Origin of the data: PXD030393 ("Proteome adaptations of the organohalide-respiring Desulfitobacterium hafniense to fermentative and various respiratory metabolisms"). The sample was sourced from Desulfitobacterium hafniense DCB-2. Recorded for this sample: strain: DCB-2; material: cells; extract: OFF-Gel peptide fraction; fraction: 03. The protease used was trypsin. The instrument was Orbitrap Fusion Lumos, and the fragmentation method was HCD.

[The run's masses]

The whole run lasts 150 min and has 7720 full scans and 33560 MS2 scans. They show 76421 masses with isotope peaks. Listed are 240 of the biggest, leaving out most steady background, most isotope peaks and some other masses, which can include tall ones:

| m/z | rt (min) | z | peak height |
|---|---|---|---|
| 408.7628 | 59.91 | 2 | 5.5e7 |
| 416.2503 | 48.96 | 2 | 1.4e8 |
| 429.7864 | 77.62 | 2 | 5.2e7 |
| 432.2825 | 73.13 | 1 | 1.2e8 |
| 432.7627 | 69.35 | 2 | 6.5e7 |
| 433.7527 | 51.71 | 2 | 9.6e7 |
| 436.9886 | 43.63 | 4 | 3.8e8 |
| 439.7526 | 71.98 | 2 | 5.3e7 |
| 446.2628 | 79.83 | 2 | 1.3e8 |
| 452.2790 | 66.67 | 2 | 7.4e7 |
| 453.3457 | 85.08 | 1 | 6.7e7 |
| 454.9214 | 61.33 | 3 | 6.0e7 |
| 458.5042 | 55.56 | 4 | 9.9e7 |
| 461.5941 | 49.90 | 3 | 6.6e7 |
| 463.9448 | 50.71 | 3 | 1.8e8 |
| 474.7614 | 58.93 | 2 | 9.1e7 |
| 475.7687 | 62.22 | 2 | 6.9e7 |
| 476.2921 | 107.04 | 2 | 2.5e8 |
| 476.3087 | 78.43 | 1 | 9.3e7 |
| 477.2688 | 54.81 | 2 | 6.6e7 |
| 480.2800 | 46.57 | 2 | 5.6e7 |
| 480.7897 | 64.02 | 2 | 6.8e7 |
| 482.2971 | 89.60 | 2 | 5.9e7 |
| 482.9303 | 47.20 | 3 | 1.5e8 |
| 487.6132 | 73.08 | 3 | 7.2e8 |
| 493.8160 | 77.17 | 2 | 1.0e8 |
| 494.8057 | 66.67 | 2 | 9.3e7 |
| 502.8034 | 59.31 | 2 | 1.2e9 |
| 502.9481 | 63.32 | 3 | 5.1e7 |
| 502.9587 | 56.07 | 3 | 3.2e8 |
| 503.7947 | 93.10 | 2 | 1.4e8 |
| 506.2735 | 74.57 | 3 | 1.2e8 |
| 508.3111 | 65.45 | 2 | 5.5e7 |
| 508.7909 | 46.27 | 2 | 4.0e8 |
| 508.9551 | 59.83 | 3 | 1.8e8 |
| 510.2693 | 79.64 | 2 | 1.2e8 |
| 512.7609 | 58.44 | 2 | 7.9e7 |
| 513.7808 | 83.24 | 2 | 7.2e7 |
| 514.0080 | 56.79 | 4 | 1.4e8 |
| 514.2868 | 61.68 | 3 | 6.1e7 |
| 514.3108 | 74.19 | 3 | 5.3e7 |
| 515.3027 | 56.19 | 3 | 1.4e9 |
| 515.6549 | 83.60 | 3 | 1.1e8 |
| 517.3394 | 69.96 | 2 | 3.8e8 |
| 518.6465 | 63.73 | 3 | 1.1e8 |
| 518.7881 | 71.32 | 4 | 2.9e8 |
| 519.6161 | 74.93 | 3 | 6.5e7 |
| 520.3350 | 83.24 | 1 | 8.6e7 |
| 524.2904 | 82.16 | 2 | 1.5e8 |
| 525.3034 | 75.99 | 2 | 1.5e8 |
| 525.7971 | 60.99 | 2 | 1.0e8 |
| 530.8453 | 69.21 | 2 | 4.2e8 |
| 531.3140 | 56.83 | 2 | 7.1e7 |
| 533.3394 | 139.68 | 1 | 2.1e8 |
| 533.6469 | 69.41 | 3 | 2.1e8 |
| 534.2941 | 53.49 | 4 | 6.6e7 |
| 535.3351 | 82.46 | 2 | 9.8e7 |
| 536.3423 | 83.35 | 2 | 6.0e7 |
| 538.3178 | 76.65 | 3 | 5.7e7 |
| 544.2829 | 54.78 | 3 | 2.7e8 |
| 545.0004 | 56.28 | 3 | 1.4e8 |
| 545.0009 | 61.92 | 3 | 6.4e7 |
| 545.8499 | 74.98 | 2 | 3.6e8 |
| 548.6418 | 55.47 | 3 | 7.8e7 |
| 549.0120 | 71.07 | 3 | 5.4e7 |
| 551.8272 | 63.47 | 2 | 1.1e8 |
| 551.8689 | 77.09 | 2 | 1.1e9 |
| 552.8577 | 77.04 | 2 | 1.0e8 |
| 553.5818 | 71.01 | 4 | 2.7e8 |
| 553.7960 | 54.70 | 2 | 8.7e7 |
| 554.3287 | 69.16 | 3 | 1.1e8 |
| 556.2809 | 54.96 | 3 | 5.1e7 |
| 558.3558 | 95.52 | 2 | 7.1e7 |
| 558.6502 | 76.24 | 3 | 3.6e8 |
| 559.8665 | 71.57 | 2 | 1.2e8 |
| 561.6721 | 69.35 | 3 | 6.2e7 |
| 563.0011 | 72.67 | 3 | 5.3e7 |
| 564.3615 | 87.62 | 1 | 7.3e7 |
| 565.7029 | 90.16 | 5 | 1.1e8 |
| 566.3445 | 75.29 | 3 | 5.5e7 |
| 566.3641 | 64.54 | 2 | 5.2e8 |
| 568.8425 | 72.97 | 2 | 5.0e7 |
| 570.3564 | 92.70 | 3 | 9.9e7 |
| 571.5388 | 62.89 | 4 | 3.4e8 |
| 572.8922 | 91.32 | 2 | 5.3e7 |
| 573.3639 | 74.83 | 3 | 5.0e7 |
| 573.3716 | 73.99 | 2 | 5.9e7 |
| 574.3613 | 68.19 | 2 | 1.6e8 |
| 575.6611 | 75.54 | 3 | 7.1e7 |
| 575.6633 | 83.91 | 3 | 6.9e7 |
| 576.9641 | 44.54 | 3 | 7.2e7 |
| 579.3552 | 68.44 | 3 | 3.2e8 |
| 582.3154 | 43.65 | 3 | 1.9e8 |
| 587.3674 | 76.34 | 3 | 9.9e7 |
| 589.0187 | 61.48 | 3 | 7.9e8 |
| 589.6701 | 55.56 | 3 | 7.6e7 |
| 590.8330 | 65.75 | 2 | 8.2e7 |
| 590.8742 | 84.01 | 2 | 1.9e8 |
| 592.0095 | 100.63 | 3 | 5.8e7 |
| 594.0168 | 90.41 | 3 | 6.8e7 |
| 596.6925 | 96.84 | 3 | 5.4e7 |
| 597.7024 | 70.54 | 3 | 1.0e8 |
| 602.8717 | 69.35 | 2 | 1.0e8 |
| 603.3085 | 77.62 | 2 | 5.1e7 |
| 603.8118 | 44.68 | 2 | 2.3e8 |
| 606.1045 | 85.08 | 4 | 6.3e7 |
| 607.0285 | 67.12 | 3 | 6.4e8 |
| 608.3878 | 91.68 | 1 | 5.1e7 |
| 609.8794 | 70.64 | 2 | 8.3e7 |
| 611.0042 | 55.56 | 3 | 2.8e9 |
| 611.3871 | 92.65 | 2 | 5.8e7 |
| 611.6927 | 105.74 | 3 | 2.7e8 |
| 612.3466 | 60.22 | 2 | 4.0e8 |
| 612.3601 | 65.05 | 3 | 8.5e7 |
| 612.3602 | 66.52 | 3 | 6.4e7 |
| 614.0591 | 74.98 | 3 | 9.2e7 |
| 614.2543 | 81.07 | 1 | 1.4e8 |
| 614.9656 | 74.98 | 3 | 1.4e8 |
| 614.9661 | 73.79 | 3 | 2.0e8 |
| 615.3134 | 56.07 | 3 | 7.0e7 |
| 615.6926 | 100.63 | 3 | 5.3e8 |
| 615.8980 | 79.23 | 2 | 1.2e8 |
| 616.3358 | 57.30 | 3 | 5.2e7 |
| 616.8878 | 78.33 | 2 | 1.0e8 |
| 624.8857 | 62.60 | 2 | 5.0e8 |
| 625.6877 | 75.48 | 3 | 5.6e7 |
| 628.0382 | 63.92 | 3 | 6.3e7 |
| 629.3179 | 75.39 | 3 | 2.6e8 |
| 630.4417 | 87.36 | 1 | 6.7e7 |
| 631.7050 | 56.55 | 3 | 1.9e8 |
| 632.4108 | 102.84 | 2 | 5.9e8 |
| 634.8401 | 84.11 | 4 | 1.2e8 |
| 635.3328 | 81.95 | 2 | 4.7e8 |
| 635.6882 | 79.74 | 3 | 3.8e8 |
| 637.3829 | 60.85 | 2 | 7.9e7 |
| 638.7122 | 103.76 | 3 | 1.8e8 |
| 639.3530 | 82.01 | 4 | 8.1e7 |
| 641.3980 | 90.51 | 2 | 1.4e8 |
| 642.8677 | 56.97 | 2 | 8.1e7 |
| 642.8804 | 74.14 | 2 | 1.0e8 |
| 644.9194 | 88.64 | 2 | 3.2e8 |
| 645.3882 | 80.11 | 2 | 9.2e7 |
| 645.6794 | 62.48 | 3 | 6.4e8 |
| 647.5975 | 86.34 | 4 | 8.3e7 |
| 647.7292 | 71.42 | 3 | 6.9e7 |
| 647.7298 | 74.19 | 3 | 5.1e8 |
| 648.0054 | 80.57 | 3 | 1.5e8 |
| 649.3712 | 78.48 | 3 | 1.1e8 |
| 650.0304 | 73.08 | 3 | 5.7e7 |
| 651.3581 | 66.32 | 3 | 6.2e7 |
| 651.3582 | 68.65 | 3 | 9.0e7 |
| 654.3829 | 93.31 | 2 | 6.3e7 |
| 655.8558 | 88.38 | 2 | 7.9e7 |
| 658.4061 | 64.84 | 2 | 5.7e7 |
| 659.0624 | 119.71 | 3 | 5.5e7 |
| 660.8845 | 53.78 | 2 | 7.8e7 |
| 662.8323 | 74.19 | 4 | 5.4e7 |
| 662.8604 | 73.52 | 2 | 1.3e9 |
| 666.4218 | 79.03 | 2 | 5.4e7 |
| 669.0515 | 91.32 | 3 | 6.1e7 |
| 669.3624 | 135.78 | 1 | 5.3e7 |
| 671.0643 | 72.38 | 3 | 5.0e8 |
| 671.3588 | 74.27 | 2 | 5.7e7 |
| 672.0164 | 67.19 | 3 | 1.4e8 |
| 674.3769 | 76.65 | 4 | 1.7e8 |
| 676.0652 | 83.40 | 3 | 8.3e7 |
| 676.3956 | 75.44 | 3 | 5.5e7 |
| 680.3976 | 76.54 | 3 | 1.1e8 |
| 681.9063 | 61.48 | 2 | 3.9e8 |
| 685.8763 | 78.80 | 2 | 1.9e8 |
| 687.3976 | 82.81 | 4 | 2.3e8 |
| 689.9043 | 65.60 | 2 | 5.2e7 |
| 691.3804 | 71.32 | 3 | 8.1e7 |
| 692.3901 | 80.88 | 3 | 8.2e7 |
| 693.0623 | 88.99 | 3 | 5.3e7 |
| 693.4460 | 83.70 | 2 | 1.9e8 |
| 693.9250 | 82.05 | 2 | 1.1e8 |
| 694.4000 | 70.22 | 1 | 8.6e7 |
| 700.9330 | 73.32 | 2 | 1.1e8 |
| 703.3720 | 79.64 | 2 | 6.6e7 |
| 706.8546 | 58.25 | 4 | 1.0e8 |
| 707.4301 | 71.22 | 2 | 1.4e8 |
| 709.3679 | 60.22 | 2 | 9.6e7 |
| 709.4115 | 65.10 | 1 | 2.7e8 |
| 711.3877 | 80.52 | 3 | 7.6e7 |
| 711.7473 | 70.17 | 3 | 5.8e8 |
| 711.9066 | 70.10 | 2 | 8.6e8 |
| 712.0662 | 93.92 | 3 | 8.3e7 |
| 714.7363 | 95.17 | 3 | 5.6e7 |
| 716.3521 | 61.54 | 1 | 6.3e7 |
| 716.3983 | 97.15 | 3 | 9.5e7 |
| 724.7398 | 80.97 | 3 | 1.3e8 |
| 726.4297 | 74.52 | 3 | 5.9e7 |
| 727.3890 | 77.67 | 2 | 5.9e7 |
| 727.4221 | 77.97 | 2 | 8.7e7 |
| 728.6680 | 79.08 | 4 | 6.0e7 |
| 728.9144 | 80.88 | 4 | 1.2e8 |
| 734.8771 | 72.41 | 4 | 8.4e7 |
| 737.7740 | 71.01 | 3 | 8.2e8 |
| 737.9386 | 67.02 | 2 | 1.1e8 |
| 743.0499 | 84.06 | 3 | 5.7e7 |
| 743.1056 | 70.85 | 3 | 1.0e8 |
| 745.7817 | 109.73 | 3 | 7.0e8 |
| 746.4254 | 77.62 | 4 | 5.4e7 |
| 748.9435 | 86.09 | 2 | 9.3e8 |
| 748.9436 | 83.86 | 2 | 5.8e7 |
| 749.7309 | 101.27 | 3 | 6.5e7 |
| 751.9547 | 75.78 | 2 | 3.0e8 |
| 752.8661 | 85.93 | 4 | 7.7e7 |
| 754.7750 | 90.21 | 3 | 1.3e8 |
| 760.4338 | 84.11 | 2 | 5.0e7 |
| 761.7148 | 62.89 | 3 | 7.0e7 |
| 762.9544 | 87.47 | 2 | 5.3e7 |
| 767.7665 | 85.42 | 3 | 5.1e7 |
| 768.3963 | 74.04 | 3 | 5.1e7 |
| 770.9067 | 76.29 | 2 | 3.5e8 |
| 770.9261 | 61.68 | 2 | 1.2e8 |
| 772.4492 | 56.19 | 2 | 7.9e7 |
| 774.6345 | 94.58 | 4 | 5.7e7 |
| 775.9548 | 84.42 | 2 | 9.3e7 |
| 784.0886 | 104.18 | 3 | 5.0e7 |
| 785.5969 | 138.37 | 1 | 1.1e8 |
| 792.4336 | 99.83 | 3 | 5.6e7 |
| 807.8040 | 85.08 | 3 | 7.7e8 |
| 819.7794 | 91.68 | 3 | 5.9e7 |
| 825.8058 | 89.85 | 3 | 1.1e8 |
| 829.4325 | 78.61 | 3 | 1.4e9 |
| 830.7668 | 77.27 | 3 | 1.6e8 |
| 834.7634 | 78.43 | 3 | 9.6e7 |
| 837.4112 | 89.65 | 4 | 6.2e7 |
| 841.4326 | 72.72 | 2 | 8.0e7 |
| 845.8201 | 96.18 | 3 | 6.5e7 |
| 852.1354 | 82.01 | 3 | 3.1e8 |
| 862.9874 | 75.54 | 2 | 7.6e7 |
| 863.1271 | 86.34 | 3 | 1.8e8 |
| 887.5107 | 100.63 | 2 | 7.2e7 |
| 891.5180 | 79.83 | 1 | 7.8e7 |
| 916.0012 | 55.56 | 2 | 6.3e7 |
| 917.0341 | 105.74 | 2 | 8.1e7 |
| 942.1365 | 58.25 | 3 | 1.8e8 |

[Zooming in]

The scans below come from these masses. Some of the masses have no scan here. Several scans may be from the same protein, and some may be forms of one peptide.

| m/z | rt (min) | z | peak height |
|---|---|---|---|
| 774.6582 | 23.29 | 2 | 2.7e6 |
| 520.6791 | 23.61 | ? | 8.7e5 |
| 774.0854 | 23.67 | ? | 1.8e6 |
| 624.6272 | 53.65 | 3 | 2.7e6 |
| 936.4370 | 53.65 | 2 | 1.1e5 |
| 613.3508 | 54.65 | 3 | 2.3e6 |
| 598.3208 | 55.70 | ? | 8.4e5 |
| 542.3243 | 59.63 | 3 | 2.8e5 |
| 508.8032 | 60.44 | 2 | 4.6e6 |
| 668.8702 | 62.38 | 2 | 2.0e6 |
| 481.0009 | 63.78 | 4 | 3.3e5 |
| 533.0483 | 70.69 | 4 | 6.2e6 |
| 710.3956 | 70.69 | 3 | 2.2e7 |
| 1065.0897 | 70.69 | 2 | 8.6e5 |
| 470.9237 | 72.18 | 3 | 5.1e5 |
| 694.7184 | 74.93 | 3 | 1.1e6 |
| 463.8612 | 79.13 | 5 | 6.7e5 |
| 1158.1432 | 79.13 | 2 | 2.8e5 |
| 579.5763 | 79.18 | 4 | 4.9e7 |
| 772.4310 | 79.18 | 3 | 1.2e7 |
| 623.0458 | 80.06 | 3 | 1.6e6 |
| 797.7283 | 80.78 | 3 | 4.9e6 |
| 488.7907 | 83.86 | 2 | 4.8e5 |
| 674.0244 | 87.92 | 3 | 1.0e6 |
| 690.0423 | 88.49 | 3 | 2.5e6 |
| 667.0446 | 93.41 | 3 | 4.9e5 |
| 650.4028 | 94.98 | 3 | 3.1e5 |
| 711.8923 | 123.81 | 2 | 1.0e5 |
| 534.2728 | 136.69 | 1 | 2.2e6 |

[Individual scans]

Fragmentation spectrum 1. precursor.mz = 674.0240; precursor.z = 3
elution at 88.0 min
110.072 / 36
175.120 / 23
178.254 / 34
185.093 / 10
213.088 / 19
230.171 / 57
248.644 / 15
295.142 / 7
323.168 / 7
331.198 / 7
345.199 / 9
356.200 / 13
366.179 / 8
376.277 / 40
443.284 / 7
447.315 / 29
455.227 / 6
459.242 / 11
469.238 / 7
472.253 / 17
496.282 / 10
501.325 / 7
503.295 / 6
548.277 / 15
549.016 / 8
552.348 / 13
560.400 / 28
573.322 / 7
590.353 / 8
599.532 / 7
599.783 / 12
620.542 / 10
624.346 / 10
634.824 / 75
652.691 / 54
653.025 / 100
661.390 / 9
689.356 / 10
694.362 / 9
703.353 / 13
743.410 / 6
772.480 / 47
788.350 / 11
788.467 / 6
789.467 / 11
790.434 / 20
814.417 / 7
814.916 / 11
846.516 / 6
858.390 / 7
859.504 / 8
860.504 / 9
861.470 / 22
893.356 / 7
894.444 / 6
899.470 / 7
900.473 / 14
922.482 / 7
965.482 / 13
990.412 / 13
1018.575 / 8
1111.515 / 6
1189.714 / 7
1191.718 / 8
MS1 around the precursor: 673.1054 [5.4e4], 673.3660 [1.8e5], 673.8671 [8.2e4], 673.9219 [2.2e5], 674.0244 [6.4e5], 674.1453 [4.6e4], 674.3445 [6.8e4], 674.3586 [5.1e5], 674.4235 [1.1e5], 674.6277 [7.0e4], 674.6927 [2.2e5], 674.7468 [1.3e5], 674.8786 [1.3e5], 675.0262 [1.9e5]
Labelled peaks:
175.120,y1
230.171,cleaved tag
443.284,b2
455.227,y4-NH3
472.253,y4
573.322,b3-NH3
590.353,b3
652.691,precursor-CH4SO(3+)
653.025,precursor-CH4SO(3+)+i
661.390,b4
790.434,b5
814.916,b13-NH3(2+)
861.470,b6
Match: [TMT6plex]-VNFAEALAAEM[Oxidation]RPAER - high
From: Uncharacterized protein (Dhaf_4123, B8FTP0)

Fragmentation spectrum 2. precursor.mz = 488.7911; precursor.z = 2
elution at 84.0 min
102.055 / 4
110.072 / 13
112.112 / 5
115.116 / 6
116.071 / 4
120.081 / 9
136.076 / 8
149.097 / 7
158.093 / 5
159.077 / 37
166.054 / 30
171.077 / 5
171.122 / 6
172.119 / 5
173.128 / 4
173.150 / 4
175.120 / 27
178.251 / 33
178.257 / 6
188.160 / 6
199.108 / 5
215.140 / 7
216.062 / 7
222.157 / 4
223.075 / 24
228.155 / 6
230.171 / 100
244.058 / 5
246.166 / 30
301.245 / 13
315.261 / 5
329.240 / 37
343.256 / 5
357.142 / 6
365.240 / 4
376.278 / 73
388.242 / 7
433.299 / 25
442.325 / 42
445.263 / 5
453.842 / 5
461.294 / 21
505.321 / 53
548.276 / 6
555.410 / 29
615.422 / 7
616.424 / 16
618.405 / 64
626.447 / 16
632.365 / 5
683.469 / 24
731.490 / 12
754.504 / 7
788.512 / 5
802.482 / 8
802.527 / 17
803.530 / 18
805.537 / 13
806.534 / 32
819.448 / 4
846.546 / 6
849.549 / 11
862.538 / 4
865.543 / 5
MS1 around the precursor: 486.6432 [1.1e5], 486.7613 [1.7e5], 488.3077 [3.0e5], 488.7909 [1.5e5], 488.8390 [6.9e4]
Labelled peaks:
102.055,y1-CH4SO
159.077,y2-CH4SO
166.054,y1
223.075,y2
230.171,cleaved tag
301.245,a1
329.240,b1
442.325,b2
555.410,b3
626.447,b4
683.469,b5
754.504,b6
Match: [TMT6plex]-VIIAGAGM[Oxidation] - very high
From: N5-carboxyaminoimidazole ribonucleotide mutase (purE, B8FNZ9)

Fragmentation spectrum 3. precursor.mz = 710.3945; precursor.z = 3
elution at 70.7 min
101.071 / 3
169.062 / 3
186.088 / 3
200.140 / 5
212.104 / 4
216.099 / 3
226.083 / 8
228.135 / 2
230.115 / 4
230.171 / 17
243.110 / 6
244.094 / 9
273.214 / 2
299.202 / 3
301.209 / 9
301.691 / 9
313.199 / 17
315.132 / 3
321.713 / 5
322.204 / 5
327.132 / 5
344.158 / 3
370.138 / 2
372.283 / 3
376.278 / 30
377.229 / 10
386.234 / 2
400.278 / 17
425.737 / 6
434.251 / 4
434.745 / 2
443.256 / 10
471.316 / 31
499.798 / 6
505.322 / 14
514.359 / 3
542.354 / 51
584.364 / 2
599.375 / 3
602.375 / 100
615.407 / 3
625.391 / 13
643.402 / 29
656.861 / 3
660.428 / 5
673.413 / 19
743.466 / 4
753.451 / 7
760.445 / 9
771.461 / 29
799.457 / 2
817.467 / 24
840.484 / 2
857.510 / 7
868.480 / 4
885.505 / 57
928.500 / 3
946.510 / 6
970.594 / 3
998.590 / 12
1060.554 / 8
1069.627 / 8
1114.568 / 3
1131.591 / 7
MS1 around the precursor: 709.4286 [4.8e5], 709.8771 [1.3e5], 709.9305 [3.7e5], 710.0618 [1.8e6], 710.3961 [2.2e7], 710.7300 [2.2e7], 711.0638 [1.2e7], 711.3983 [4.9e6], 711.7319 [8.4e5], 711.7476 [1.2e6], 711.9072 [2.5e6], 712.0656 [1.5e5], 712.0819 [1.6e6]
Labelled peaks:
101.071,imm. Q
186.088,int AN
200.140,int NI-CO
212.104,int TQ-H2O
216.099,int GSA
226.083,int NE-H2O
228.135,int NI
230.115,int TQ
230.171,cleaved tag
243.110,int QN
244.094,int NE
273.214,a1
301.209,b1
301.691,y3(2+)
315.132,int ANE
344.158,int TQN
372.283,a2
376.278,y1
400.278,b2
471.316,b3
505.322,y2
514.359,a4
542.354,b4
584.364,y3-H2O
602.375,y3
615.407,a5
625.391,b5-H2O
643.402,b5
673.413,y4
743.466,a6
753.451,b6-H2O
760.445,y5
771.461,b6
799.457,y6-H2O
817.467,y6
857.510,a7
868.480,b7-NH3
885.505,b7
928.500,y7-H2O
946.510,y7
970.594,a8
998.590,b8
1060.554,y8
1069.627,b9
1114.568,y9-NH3
1131.591,y9
Match: [TMT6plex]-AVAATQNIANEGSAPEK[TMT6plex] - very high
From: Citrate transporter (Dhaf_1314, B8G252)

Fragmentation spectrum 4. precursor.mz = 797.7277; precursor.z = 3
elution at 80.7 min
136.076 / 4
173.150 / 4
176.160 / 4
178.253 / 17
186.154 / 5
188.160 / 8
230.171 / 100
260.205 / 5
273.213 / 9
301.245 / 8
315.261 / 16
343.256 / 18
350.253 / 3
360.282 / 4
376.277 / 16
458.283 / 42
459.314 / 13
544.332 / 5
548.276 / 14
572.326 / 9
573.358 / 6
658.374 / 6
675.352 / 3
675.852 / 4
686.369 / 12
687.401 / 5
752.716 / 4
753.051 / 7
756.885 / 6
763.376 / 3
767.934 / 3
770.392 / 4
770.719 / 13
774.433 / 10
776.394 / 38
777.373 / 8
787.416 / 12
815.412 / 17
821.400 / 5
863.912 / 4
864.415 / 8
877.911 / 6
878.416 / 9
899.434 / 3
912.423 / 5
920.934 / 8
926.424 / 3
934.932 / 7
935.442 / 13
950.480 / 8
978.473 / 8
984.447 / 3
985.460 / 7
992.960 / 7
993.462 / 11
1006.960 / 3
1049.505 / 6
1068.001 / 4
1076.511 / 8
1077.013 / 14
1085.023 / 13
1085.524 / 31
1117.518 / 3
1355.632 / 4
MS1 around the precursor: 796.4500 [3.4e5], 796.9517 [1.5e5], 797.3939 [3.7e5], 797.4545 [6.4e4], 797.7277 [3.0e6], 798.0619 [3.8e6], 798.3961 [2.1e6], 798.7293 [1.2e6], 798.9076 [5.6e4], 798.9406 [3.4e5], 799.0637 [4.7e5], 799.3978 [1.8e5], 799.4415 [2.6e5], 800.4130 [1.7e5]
Labelled peaks: no assignments
Match: not identified

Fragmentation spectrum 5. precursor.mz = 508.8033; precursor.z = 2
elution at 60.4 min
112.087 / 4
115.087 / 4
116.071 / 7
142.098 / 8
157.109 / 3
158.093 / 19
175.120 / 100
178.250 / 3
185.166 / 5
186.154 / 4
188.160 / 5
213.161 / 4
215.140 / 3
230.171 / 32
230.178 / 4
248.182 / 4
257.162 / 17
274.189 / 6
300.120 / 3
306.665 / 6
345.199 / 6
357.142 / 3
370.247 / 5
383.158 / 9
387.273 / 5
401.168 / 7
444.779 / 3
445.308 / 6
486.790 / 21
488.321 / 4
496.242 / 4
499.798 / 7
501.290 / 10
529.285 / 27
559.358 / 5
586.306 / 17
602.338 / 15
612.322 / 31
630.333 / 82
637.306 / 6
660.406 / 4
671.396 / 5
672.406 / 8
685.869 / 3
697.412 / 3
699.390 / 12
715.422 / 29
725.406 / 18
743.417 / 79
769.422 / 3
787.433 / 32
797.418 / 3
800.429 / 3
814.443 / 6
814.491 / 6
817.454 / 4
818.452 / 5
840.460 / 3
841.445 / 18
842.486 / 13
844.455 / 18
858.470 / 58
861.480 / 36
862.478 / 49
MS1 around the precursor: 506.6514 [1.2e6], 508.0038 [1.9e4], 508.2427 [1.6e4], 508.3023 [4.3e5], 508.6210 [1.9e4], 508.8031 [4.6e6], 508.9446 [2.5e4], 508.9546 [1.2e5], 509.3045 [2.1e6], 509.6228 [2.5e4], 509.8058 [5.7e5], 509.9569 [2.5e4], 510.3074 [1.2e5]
Labelled peaks: no assignments
Match: no peptide assigned

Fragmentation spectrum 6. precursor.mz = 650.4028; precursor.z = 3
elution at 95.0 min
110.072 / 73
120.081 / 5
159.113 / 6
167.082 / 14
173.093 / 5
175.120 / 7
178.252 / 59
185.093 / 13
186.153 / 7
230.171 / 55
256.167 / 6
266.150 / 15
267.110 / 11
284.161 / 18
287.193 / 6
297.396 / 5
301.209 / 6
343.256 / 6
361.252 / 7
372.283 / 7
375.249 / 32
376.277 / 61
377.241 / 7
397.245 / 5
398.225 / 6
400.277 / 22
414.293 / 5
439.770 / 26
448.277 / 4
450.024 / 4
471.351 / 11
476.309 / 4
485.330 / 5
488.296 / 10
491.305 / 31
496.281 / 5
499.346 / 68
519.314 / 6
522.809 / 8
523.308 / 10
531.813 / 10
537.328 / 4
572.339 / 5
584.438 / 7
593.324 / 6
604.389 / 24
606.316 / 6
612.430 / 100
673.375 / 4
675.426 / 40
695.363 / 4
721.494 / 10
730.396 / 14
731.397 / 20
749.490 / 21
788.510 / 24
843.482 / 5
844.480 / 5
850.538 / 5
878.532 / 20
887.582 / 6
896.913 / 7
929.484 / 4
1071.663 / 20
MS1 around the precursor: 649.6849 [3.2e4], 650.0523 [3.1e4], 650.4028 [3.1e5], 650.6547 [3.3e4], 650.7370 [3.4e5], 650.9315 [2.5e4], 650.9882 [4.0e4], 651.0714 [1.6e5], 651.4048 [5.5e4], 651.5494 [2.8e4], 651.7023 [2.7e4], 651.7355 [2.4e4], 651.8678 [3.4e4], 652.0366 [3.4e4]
Labelled peaks:
110.072,imm. H
167.082,int PS-H2O
185.093,int PS
230.171,cleaved tag
266.150,int PSV-H2O
267.110,int HE
284.161,int PSV
287.193,b1
372.283,a2
375.249,b5(2+)
376.277,y1
397.245,int PSVL
400.277,b2
439.770,b6(2+)
471.351,a3
488.296,b7(2+)
491.305,y2
499.346,b3
522.809,b8-H2O(2+)
523.308,b8-H2O(2+)+i
531.813,b8(2+)
572.339,b9-H2O(2+)
584.438,a4
604.389,y3
612.430,b4
675.426,y4
721.494,a5
749.490,b5
788.510,y5
850.538,a6
878.532,b6
887.582,y6
1071.663,y8
Match: [TMT6plex]-GIVLHEPSVLAIDK[TMT6plex] - very high
From: Cell shape-determining protein MreB (mreB, B8FZ06)

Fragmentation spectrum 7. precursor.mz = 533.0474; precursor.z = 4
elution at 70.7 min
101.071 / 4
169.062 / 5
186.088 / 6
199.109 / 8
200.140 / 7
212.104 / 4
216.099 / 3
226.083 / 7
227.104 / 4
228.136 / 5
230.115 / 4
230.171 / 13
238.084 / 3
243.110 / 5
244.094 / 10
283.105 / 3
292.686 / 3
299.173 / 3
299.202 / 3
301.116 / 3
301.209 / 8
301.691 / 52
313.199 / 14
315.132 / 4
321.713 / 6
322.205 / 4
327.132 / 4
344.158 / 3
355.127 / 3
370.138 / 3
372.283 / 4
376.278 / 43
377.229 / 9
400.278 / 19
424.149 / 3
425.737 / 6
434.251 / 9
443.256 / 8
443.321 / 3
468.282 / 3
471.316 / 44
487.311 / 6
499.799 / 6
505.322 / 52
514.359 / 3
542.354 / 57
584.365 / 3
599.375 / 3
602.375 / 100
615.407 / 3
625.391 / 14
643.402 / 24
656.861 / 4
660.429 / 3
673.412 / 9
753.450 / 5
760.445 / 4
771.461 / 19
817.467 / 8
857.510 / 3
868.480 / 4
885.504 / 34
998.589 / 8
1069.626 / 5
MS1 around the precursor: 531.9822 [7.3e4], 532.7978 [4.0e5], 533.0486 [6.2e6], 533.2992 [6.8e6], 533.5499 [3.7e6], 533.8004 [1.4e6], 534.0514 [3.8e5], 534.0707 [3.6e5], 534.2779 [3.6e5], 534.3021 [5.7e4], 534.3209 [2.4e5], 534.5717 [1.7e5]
The same neutral mass as scan 3, at another charge and at about the same time. The peaks in common include scan 3's b9, y1, y2, y3, y3(2+), y4, y5 and y6.
Labelled peaks:
101.071,imm. Q
186.088,int AN
199.109,int PE-CO
200.140,int NI-CO
212.104,int TQ-H2O
216.099,int GSA
226.083,int NE-H2O
227.104,int PE
228.136,int NI
230.115,int TQ
230.171,cleaved tag
243.110,int QN
244.094,int NE
283.105,int NEG-H2O
292.686,y3-H2O(2+)
299.173,int NIA
301.116,int NEG
301.209,b1
301.691,y3(2+)
315.132,int ANE
344.158,int TQN
372.283,a2
376.278,y1
400.278,b2
443.321,a3
471.316,b3
487.311,y2-H2O
505.322,y2
514.359,a4
542.354,b4
584.365,y3-H2O
602.375,y3
615.407,a5
625.391,b5-H2O
643.402,b5
673.412,y4
753.450,b6-H2O
760.445,y5
771.461,b6
817.467,y6
857.510,a7
868.480,b7-NH3
885.504,b7
998.589,b8
1069.626,b9
Match: [TMT6plex]-AVAATQNIANEGSAPEK[TMT6plex] - very high
From: Citrate transporter (Dhaf_1314, B8G252)

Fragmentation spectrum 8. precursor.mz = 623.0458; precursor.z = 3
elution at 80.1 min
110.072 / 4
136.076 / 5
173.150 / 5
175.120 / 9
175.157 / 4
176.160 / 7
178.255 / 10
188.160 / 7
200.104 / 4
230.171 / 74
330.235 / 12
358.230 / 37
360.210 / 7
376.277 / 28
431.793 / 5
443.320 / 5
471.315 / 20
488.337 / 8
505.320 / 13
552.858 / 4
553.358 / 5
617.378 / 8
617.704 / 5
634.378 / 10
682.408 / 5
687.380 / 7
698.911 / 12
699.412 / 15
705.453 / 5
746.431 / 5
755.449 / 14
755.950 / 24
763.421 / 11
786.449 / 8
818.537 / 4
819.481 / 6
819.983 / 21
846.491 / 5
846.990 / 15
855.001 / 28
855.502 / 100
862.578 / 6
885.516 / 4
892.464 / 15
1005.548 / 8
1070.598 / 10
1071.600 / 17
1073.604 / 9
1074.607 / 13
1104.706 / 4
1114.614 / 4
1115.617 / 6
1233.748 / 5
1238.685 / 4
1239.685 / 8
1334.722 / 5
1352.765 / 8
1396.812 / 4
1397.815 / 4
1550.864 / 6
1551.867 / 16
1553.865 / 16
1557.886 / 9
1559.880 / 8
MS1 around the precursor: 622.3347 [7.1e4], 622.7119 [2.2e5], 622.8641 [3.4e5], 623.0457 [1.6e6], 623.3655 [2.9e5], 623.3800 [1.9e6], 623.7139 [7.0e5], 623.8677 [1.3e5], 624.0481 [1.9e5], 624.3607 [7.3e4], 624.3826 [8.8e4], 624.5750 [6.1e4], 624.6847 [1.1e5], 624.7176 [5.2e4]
Labelled peaks:
136.076,imm. Y
230.171,cleaved tag
330.235,a1
358.230,b1
376.277,y1
431.793,y3(2+)
443.320,a2
471.315,b2
488.337,y4(2+)
505.320,y2
552.858,y5(2+)
553.358,y5(2+)+i
617.378,y6(2+)
634.378,b3
698.911,y7(2+)
699.412,y7(2+)+i
746.431,b8(2+)
755.449,y8(2+)
755.950,y8(2+)+i
763.421,b4
862.578,y3
892.464,b5
1005.548,b6
1104.706,y5
1233.748,y6
1396.812,y7
1397.815,y7+i
Match: [TMT6plex]-QIYEEIK[TMT6plex]EK[TMT6plex] - very high
From: Pyridinium-3,5-bisthiocarboxylic acid mononucleotide nickel insertion protein (larC, B8G2K7)

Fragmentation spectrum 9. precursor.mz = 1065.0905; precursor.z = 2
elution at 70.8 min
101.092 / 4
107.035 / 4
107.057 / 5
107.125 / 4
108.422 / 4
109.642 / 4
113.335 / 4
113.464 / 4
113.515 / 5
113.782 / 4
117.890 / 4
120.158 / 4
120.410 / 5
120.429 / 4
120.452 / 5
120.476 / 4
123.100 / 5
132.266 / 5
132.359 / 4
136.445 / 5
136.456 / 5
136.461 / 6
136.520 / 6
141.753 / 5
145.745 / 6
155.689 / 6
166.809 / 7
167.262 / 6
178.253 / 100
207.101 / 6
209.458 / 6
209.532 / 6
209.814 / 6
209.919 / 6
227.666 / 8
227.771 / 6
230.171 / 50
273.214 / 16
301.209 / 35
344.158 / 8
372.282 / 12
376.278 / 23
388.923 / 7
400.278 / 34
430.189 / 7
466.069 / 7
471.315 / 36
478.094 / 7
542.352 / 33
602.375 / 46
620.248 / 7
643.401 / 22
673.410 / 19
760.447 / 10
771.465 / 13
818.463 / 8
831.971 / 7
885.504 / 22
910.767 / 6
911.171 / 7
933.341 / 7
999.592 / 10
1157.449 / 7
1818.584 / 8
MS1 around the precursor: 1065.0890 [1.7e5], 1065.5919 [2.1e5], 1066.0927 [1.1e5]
The same neutral mass as scan 3, at another charge and at about the same time. Shared peaks include scan 3's b4, b5, b6, b7, y1, y3, y4 and y5.
Labelled peaks:
230.171,cleaved tag
273.214,a1
301.209,b1
344.158,int TQN
372.282,a2
376.278,y1
400.278,b2
471.315,b3
542.352,b4
602.375,y3
643.401,b5
673.410,y4
760.447,y5
771.465,b6
885.504,b7
Match: [TMT6plex]-AVAATQNIANEGSAPEK[TMT6plex] - very high
From: Citrate transporter (Dhaf_1314, B8G252)

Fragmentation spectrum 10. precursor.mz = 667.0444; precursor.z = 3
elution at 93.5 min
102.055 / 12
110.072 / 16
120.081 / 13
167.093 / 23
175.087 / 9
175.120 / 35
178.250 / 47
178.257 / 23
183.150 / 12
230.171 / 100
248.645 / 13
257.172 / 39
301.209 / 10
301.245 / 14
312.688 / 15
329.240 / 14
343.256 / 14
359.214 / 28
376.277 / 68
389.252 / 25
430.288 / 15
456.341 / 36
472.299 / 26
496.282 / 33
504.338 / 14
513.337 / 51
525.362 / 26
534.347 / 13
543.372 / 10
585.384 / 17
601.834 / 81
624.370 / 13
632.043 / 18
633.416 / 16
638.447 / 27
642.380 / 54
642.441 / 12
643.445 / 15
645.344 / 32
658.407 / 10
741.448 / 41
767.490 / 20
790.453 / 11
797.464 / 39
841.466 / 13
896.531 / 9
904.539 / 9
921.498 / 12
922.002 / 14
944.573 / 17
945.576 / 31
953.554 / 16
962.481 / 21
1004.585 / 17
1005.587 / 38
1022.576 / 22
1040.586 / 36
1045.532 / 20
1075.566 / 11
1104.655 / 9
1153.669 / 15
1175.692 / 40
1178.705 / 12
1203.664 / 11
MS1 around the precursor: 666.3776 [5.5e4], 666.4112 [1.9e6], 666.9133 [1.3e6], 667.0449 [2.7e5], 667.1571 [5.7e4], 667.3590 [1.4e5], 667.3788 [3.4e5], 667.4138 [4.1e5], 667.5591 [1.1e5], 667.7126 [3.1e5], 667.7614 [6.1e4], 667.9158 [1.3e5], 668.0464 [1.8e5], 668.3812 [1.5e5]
Labelled peaks: no assignments
Match: not identified

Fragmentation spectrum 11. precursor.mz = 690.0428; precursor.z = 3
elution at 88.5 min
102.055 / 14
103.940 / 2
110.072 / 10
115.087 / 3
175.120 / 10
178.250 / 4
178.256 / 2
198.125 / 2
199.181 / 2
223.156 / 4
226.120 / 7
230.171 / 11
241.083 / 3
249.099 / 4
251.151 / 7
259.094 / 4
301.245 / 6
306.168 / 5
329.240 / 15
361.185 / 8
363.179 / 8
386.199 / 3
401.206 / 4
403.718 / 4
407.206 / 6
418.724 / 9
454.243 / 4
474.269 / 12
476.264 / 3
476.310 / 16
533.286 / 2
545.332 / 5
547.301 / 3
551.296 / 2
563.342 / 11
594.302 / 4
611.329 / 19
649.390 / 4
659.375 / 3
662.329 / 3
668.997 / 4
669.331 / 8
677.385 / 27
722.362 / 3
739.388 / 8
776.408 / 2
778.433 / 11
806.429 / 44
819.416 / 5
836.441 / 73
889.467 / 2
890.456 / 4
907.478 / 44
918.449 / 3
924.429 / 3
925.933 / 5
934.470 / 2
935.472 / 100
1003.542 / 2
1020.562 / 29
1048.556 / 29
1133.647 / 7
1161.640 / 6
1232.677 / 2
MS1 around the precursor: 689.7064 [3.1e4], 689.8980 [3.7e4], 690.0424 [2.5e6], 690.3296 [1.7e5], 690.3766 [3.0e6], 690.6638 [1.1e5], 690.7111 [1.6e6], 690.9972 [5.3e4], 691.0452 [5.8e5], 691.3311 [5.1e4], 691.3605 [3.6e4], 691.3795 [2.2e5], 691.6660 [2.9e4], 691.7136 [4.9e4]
Labelled peaks:
102.055,imm. E
110.072,imm. H
175.120,y1
198.125,int PQ-CO
223.156,int HL-CO
226.120,int PQ
230.171,cleaved tag
241.083,int EE-H2O
251.151,int HL
259.094,int EE
301.245,a1
306.168,y5(2+)
329.240,b1
361.185,y3
363.179,int PQH
418.724,y7(2+)
454.243,y8(2+)
474.269,y4
476.264,int PQHL
476.310,b2
533.286,int PQHLG
545.332,b3-H2O
563.342,b3
594.302,y5-NH3
611.329,y5
649.390,a4
659.375,b4-H2O
662.329,int PQHLGE
677.385,b4
722.362,y6-NH3
739.388,y6
778.433,a5
806.429,b5
819.416,y7-NH3
836.441,y7
889.467,y8-H2O
890.456,y8-NH3
907.478,y8
918.449,b6-NH3
935.472,b6
1003.542,y9-NH3
1020.562,y9
1048.556,b7
1133.647,y10
1161.640,b8
1232.677,b9
Match: [TMT6plex]-VFSNEEILAPQHLGER - very high
From: Glucose-1-phosphate adenylyltransferase (glgC, B8G1G5)

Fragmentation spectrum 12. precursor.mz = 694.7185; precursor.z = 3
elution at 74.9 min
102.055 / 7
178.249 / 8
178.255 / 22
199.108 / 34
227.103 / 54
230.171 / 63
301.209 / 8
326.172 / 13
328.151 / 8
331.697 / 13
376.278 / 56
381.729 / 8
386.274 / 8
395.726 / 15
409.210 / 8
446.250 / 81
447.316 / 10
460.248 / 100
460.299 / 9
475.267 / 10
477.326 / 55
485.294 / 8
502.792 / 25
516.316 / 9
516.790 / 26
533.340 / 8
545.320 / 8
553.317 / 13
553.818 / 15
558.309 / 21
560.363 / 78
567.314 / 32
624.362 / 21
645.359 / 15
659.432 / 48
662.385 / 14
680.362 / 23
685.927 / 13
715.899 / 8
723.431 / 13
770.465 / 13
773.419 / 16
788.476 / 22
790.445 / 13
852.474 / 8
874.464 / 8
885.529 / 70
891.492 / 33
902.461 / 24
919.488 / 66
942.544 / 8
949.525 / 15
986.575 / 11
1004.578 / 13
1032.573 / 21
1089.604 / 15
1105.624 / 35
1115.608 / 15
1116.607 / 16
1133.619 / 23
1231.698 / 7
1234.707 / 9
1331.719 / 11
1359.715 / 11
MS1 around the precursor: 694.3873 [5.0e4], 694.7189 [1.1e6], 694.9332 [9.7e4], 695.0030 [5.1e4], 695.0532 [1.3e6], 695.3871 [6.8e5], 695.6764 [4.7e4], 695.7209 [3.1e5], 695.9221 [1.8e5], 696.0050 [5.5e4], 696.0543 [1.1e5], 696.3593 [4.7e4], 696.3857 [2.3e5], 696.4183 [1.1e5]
Labelled peaks:
102.055,imm. E
199.108,int TP
227.103,int PE
230.171,cleaved tag
326.172,int PEV
328.151,int TPE
331.697,b3(2+)
376.278,y1
386.274,b1
395.726,b4(2+)
460.248,b5(2+)
460.299,y2-NH3
475.267,y6(2+)
477.326,y2
516.316,b2-NH3
516.790,b6(2+)
533.340,b2
558.309,b7-H2O(2+)
560.363,y3-CH4SO
567.314,b7(2+)
624.362,y3
645.359,b3-NH3
659.432,y4-CH4SO
662.385,b3
680.362,b9(2+)
723.431,y4
773.419,b4-NH3
788.476,y5-CH4SO
790.445,b4
852.474,y5
885.529,y6-CH4SO
891.492,a5
902.461,b5-NH3
919.488,b5
949.525,y6
986.575,y7-CH4SO
1004.578,a6
1032.573,b6
1105.624,a7
1115.608,b7-H2O
1116.607,b7-H2O+i
1133.619,b7
1331.719,a9
1359.715,b9
Match: [TMT6plex]-RFEQEITPEVM[Oxidation]TK[TMT6plex] - very high
From: Endolytic murein transglycosylase (mltG, B8FQB6)

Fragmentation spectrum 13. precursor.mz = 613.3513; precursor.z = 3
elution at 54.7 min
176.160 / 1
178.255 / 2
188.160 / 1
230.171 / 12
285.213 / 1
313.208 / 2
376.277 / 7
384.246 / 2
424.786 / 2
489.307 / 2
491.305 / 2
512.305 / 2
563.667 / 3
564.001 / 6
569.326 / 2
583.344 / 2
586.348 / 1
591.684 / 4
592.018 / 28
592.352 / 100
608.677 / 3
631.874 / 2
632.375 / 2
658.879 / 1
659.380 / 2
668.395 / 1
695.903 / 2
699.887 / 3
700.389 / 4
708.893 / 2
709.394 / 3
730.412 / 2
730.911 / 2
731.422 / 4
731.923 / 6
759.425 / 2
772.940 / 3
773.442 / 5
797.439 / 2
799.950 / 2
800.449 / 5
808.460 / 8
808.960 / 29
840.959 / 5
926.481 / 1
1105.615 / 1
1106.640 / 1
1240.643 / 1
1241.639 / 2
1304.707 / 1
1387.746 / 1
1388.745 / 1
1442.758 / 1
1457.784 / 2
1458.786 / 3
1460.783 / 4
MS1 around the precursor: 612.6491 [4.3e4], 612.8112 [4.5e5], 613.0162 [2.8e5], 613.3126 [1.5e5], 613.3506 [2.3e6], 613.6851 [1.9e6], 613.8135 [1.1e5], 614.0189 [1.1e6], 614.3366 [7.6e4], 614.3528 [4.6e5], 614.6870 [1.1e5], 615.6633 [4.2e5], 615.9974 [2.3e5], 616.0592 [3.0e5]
Labelled peaks:
230.171,cleaved tag
376.277,y1
384.246,b2-CH4SO
424.786,y3(2+)
489.307,y4(2+)
491.305,y2
512.305,b3-CH4SO
569.326,b4-CH4SO
592.018,precursor-CH4SO(3+)
631.874,y7(2+)
632.375,y7(2+)+i
668.395,b5-CH4SO
695.903,y8(2+)
731.422,y9(2+)
731.923,y9(2+)+i
797.439,b6-CH4SO
926.481,b7-CH4SO
1106.640,y5
Match: [TMT6plex]-M[Oxidation]AQGVEEK[TMT6plex]DK[TMT6plex] - high
From: N5-carboxyaminoimidazole ribonucleotide mutase (purE, B8FNZ9)

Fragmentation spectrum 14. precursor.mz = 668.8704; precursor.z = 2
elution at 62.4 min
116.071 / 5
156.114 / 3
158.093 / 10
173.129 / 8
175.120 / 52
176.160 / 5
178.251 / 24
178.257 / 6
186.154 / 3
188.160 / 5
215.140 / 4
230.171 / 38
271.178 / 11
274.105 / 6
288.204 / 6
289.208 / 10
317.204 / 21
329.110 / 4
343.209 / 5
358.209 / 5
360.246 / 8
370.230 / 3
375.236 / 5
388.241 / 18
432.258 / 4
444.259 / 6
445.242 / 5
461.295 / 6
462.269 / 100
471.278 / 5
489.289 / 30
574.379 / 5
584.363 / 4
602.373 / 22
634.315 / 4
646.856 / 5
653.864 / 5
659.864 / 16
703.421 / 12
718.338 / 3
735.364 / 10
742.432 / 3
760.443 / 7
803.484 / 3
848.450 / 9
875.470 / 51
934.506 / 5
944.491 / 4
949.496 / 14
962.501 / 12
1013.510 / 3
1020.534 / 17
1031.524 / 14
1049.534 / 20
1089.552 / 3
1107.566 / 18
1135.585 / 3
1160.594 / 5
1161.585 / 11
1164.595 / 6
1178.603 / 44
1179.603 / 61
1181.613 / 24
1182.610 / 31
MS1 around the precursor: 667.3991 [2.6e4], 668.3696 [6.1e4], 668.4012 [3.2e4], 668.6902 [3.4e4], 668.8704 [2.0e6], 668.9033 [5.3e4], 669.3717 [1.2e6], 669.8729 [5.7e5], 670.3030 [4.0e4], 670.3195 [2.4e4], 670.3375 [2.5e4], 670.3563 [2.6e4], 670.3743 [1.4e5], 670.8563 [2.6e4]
Labelled peaks:
158.093,y1-NH3
175.120,y1
215.140,int TL
230.171,cleaved tag
271.178,y2-NH3
274.105,int TGD
288.204,y2
289.208,a1
317.204,b1
358.209,y3-NH3
360.246,a2
370.230,b2-H2O
375.236,y3
388.241,b2
444.259,y4-H2O
445.242,y4-NH3
461.295,a3
462.269,y4
471.278,b3-H2O
489.289,b3
574.379,a4
584.363,b4-H2O
602.373,b4
634.315,y6
659.864,precursor-H2O(2+)
703.421,b5
718.338,y7-NH3
735.364,y7
742.432,b6-H2O
760.443,b6
848.450,y8
875.470,b7
934.506,a8
944.491,b8-H2O
949.496,y9
962.501,b8
1020.534,y10
1031.524,b9-H2O
1049.534,b9
Match: [TMT6plex]-SATLTGDSSIR - very high
From: 3-phosphoshikimate 1-carboxyvinyltransferase (aroA, B8G2R0)

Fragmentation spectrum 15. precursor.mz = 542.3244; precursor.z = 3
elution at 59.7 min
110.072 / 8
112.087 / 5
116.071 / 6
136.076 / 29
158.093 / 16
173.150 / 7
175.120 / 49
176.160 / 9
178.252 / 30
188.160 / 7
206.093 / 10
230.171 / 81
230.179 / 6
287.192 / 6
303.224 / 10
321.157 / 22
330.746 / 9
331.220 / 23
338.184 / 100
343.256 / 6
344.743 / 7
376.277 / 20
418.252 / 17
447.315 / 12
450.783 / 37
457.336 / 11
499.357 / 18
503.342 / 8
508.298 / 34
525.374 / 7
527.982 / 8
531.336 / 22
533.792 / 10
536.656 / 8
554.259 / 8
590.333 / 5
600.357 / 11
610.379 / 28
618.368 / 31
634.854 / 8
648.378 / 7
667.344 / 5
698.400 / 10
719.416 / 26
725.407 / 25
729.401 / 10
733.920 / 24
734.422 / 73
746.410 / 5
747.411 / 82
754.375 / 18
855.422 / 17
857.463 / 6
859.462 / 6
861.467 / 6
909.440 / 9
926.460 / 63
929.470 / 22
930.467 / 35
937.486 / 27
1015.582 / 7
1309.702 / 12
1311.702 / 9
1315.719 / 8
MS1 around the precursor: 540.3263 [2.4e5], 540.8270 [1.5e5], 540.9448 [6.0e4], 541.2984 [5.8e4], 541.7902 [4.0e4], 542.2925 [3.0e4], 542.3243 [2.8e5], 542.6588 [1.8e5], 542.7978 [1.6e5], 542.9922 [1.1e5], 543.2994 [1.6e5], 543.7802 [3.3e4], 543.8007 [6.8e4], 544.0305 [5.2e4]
Labelled peaks:
136.076,imm. Y
230.171,cleaved tag
303.224,a1
331.220,b1
344.743,b2(2+)
376.277,y1
447.315,y2
450.783,b4(2+)
508.298,b5(2+)
610.379,y3
725.407,y4
937.486,y6
1015.582,b5
Match: [TMT6plex]-TK[TMT6plex]PDDYAK[TMT6plex] - very high
From: L-seryl-tRNA(Sec) selenium transferase (selA, B8FUK2)
Probable second peptide in the scan: [TMT6plex]-TSLSEYR, 2+, precursor 542.80. Ions: y1 175.120, y2 338.184, b2 418.252, b3 531.336, y4 554.259, b4 618.368, y5 667.344, b5 747.411, y6 754.375

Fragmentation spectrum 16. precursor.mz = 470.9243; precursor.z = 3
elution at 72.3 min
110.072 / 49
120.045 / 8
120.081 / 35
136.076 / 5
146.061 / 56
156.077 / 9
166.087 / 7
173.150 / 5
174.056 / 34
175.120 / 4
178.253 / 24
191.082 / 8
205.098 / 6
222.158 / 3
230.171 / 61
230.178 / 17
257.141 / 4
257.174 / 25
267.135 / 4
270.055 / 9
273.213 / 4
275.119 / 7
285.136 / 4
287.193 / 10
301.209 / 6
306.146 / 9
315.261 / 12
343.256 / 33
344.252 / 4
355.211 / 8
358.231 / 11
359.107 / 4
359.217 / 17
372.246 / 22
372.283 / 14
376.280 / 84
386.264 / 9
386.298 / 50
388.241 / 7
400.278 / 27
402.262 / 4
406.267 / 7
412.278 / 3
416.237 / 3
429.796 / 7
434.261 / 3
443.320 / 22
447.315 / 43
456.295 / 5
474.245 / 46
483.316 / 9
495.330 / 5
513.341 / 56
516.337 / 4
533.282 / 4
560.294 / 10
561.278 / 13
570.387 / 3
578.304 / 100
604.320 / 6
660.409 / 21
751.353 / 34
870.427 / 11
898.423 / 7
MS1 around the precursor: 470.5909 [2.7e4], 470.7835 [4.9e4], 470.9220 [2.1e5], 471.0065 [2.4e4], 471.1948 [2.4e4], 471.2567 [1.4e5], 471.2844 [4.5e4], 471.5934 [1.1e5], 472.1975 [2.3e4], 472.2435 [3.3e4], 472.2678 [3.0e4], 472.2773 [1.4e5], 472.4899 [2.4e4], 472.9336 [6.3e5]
Labelled peaks: no assignments
Match: unknown

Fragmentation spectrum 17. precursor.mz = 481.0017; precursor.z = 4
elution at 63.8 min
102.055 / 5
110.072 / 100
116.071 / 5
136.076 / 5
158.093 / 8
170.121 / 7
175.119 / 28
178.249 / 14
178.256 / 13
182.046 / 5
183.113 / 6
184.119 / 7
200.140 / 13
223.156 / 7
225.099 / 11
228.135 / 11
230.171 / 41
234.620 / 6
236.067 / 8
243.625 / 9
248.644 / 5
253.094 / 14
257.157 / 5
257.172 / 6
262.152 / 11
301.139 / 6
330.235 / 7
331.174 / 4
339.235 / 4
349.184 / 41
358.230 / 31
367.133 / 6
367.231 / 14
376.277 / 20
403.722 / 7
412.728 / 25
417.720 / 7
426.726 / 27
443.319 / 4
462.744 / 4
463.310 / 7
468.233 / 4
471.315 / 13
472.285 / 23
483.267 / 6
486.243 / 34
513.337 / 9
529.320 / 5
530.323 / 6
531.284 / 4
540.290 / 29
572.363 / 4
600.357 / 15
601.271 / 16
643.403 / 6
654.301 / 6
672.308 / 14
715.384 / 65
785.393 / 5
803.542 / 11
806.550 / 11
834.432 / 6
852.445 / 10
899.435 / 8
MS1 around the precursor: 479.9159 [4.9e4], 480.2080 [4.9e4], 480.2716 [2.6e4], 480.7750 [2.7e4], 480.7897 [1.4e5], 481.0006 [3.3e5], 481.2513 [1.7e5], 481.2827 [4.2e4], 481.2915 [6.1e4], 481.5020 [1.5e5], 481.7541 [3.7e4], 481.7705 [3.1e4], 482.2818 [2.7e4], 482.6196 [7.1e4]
Labelled peaks: no assignments
Match: none found

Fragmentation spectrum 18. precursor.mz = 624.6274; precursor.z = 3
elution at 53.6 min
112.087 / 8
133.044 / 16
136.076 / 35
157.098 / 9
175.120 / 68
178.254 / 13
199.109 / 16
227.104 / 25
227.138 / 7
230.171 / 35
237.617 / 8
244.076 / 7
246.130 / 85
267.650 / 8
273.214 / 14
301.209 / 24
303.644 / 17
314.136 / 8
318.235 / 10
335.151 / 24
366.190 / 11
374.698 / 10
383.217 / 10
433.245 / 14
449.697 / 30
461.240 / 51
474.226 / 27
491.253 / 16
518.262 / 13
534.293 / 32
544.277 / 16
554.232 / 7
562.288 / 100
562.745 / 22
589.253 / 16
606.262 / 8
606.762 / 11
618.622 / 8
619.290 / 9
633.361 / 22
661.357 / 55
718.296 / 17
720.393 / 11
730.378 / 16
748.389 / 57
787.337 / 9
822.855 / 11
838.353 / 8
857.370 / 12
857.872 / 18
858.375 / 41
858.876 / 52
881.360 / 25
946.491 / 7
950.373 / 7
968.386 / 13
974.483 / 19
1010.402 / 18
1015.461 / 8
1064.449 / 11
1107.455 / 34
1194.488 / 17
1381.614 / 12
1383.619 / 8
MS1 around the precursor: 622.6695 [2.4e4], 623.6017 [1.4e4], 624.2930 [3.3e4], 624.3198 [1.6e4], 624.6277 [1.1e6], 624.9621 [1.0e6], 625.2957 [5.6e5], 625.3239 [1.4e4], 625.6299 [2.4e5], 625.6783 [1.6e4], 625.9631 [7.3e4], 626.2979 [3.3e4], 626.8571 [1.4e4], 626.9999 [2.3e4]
Labelled peaks:
112.087,imm. R-NH3
133.044,imm. C(cam)
136.076,imm. Y
175.120,y1
199.109,int PE-CO
227.104,int PE
230.171,cleaved tag
237.617,y3-NH3(2+)
246.130,y3(2+)
273.214,a1
301.209,b1
303.644,y4(2+)
314.136,int SPE
433.245,a2
449.697,y6(2+)
461.240,b2
474.226,y3-NH3
491.253,y3
534.293,a3
544.277,b3-H2O
554.232,y8-NH3(2+)
562.288,b3
562.745,y8(2+)
589.253,y4-NH3
606.262,y9(2+)
606.762,y9(2+)+i
618.622,precursor-H2O(3+)
633.361,a4
661.357,b4
718.296,y5-NH3
720.393,a5
730.378,b5-H2O
748.389,b5
881.360,y6-NH3
946.491,a7
974.483,b7
1010.402,y7-NH3
1107.455,y8-NH3
1194.488,y9-NH3
1381.614,b10
Match: [TMT6plex]-AC[Carbamidomethyl]TVSPEYEDC[Carbamidomethyl]RR - very high
From: Pyridinium-3,5-bisthiocarboxylic acid mononucleotide nickel insertion protein (larC, B8G2K7)

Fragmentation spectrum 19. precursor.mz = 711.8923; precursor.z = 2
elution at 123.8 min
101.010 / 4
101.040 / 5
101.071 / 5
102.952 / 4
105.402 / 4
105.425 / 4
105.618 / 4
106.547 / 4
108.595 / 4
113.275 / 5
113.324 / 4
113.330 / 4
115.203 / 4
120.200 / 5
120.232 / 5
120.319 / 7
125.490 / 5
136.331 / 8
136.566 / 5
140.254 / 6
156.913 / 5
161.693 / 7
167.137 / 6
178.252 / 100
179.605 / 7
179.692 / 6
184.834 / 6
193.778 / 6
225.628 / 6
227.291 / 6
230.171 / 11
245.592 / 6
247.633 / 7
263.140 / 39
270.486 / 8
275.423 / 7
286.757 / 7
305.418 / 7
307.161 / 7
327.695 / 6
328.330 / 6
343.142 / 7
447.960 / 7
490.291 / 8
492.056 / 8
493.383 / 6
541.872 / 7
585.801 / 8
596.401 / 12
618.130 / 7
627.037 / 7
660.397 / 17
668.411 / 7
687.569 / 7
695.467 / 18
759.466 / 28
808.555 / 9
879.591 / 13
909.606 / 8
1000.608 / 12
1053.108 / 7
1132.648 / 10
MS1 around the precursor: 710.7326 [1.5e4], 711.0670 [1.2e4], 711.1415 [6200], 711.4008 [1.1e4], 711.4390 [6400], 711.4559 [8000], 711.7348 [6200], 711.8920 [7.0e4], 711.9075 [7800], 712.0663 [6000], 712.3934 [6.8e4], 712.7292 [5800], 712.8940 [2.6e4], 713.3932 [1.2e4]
Labelled peaks:
230.171,cleaved tag
263.140,y2
490.291,b2
596.401,b4-CH4SO
660.397,b4
695.467,b5-CH4SO
759.466,b5
808.555,b6-CH4SO
879.591,b7-CH4SO
1000.608,b8
Match: [TMT6plex]-LM[Oxidation]LGVLAGC[Carbamidomethyl]PF - very high
From: 3-phosphoshikimate 1-carboxyvinyltransferase (aroA, B8G2R0)

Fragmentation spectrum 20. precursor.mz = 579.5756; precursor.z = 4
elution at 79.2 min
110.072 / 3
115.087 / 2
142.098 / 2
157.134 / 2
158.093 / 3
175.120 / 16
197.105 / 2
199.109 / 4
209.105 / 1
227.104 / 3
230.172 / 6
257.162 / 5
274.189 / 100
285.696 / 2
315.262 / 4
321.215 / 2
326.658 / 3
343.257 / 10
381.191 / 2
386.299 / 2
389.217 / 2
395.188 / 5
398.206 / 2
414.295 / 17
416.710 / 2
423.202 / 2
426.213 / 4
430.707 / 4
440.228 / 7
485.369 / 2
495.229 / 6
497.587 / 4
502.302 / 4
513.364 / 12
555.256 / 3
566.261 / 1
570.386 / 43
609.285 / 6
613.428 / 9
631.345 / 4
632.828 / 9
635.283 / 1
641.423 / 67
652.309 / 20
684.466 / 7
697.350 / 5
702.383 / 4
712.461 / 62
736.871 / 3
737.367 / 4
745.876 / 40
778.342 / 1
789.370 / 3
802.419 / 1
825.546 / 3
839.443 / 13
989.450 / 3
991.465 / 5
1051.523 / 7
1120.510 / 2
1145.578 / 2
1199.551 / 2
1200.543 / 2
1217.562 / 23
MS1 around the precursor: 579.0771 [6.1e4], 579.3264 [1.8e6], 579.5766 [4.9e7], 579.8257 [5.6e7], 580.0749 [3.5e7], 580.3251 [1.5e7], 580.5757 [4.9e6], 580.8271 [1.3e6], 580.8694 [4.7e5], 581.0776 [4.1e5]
Labelled peaks:
110.072,imm. H
158.093,y1-NH3
175.120,y1
199.109,int PE-CO
209.105,int HA
227.104,int PE
230.172,cleaved tag
257.162,y2-NH3
274.189,y2
315.262,a1
343.257,b1
386.299,a2
389.217,y3
414.295,b2
426.213,int GRPD
440.228,int PEGR
485.369,a3
497.587,y13(3+)
502.302,y4
513.364,b3
570.386,b4
613.428,a5
631.345,y5
632.828,y11(2+)
641.423,b5
652.309,int PEGRPD
684.466,a6
697.350,y12(2+)
702.383,y6
712.461,b6
736.871,y13-H2O(2+)
737.367,y13-NH3(2+)
745.876,y13(2+)
802.419,y14(2+)
825.546,b7
839.443,y7
1051.523,y9
Match: [TMT6plex]-IAVGAAIPEGRPDHAEIDVR - very high
From: Cell shape-determining protein MreB (mreB, B8FZ06)

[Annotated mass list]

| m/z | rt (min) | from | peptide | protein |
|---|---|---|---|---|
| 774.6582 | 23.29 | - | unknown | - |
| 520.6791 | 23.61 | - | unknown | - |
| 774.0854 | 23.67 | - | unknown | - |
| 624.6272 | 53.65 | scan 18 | [TMT6plex]-AC[Carbamidomethyl]TVSPEYEDC[Carbamidomethyl]RR | larC |
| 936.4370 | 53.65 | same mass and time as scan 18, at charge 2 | [TMT6plex]-AC[Carbamidomethyl]TVSPEYEDC[Carbamidomethyl]RR | larC |
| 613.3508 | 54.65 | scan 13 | [TMT6plex]-M[Oxidation]AQGVEEK[TMT6plex]DK[TMT6plex] | purE |
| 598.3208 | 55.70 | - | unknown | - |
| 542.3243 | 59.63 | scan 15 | [TMT6plex]-TK[TMT6plex]PDDYAK[TMT6plex] | selA |
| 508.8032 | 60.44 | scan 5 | unknown | - |
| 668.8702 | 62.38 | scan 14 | [TMT6plex]-SATLTGDSSIR | aroA |
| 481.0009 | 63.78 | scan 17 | unknown | - |
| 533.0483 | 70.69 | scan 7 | [TMT6plex]-AVAATQNIANEGSAPEK[TMT6plex] | Citrate transporter (B8G252) |
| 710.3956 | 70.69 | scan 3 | [TMT6plex]-AVAATQNIANEGSAPEK[TMT6plex] | Citrate transporter (B8G252) |
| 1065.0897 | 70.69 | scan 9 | [TMT6plex]-AVAATQNIANEGSAPEK[TMT6plex] | Citrate transporter (B8G252) |
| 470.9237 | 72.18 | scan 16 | unknown | - |
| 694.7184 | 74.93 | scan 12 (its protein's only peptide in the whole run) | [TMT6plex]-RFEQEITPEVM[Oxidation]TK[TMT6plex] | mltG (rests on one peptide) |
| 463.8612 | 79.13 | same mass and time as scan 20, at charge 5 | [TMT6plex]-IAVGAAIPEGRPDHAEIDVR | mreB |
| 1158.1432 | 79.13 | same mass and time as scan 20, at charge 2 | [TMT6plex]-IAVGAAIPEGRPDHAEIDVR | mreB |
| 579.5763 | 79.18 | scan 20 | [TMT6plex]-IAVGAAIPEGRPDHAEIDVR | mreB |
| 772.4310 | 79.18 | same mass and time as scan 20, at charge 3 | [TMT6plex]-IAVGAAIPEGRPDHAEIDVR | mreB |
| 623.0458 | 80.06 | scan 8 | [TMT6plex]-QIYEEIK[TMT6plex]EK[TMT6plex] | larC |
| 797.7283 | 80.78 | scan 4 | unknown | - |
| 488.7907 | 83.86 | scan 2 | [TMT6plex]-VIIAGAGM[Oxidation] | purE |
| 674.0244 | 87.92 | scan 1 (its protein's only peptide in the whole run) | [TMT6plex]-VNFAEALAAEM[Oxidation]RPAER | Uncharacterized protein (B8FTP0) (rests on one peptide) |
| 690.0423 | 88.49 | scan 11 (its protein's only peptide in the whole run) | [TMT6plex]-VFSNEEILAPQHLGER | glgC (rests on one peptide) |
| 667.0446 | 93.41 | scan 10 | unknown | - |
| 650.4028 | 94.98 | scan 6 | [TMT6plex]-GIVLHEPSVLAIDK[TMT6plex] | mreB |
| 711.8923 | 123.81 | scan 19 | [TMT6plex]-LM[Oxidation]LGVLAGC[Carbamidomethyl]PF | aroA |
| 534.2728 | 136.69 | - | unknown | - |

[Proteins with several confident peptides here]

- Scans 2 and 13: 2 peptides of N5-carboxyaminoimidazole ribonucleotide mutase (purE, B8FNZ9). These scans cover residues 59-66 and 147-156 of its 164 residues.
- Scans 6 and 20: 2 peptides of Cell shape-determining protein MreB (mreB, B8FZ06). These scans cover residues 23-36 and 209-228 of its 328 residues.
- Scans 8 and 18: 2 peptides of Pyridinium-3,5-bisthiocarboxylic acid mononucleotide nickel insertion protein (larC, B8G2K7). These scans cover residues 358-370 and 381-389 of its 402 residues.
- Scans 14 and 19: 2 peptides of 3-phosphoshikimate 1-carboxyvinyltransferase (aroA, B8G2R0). These scans cover residues 105-126 of its 435 residues.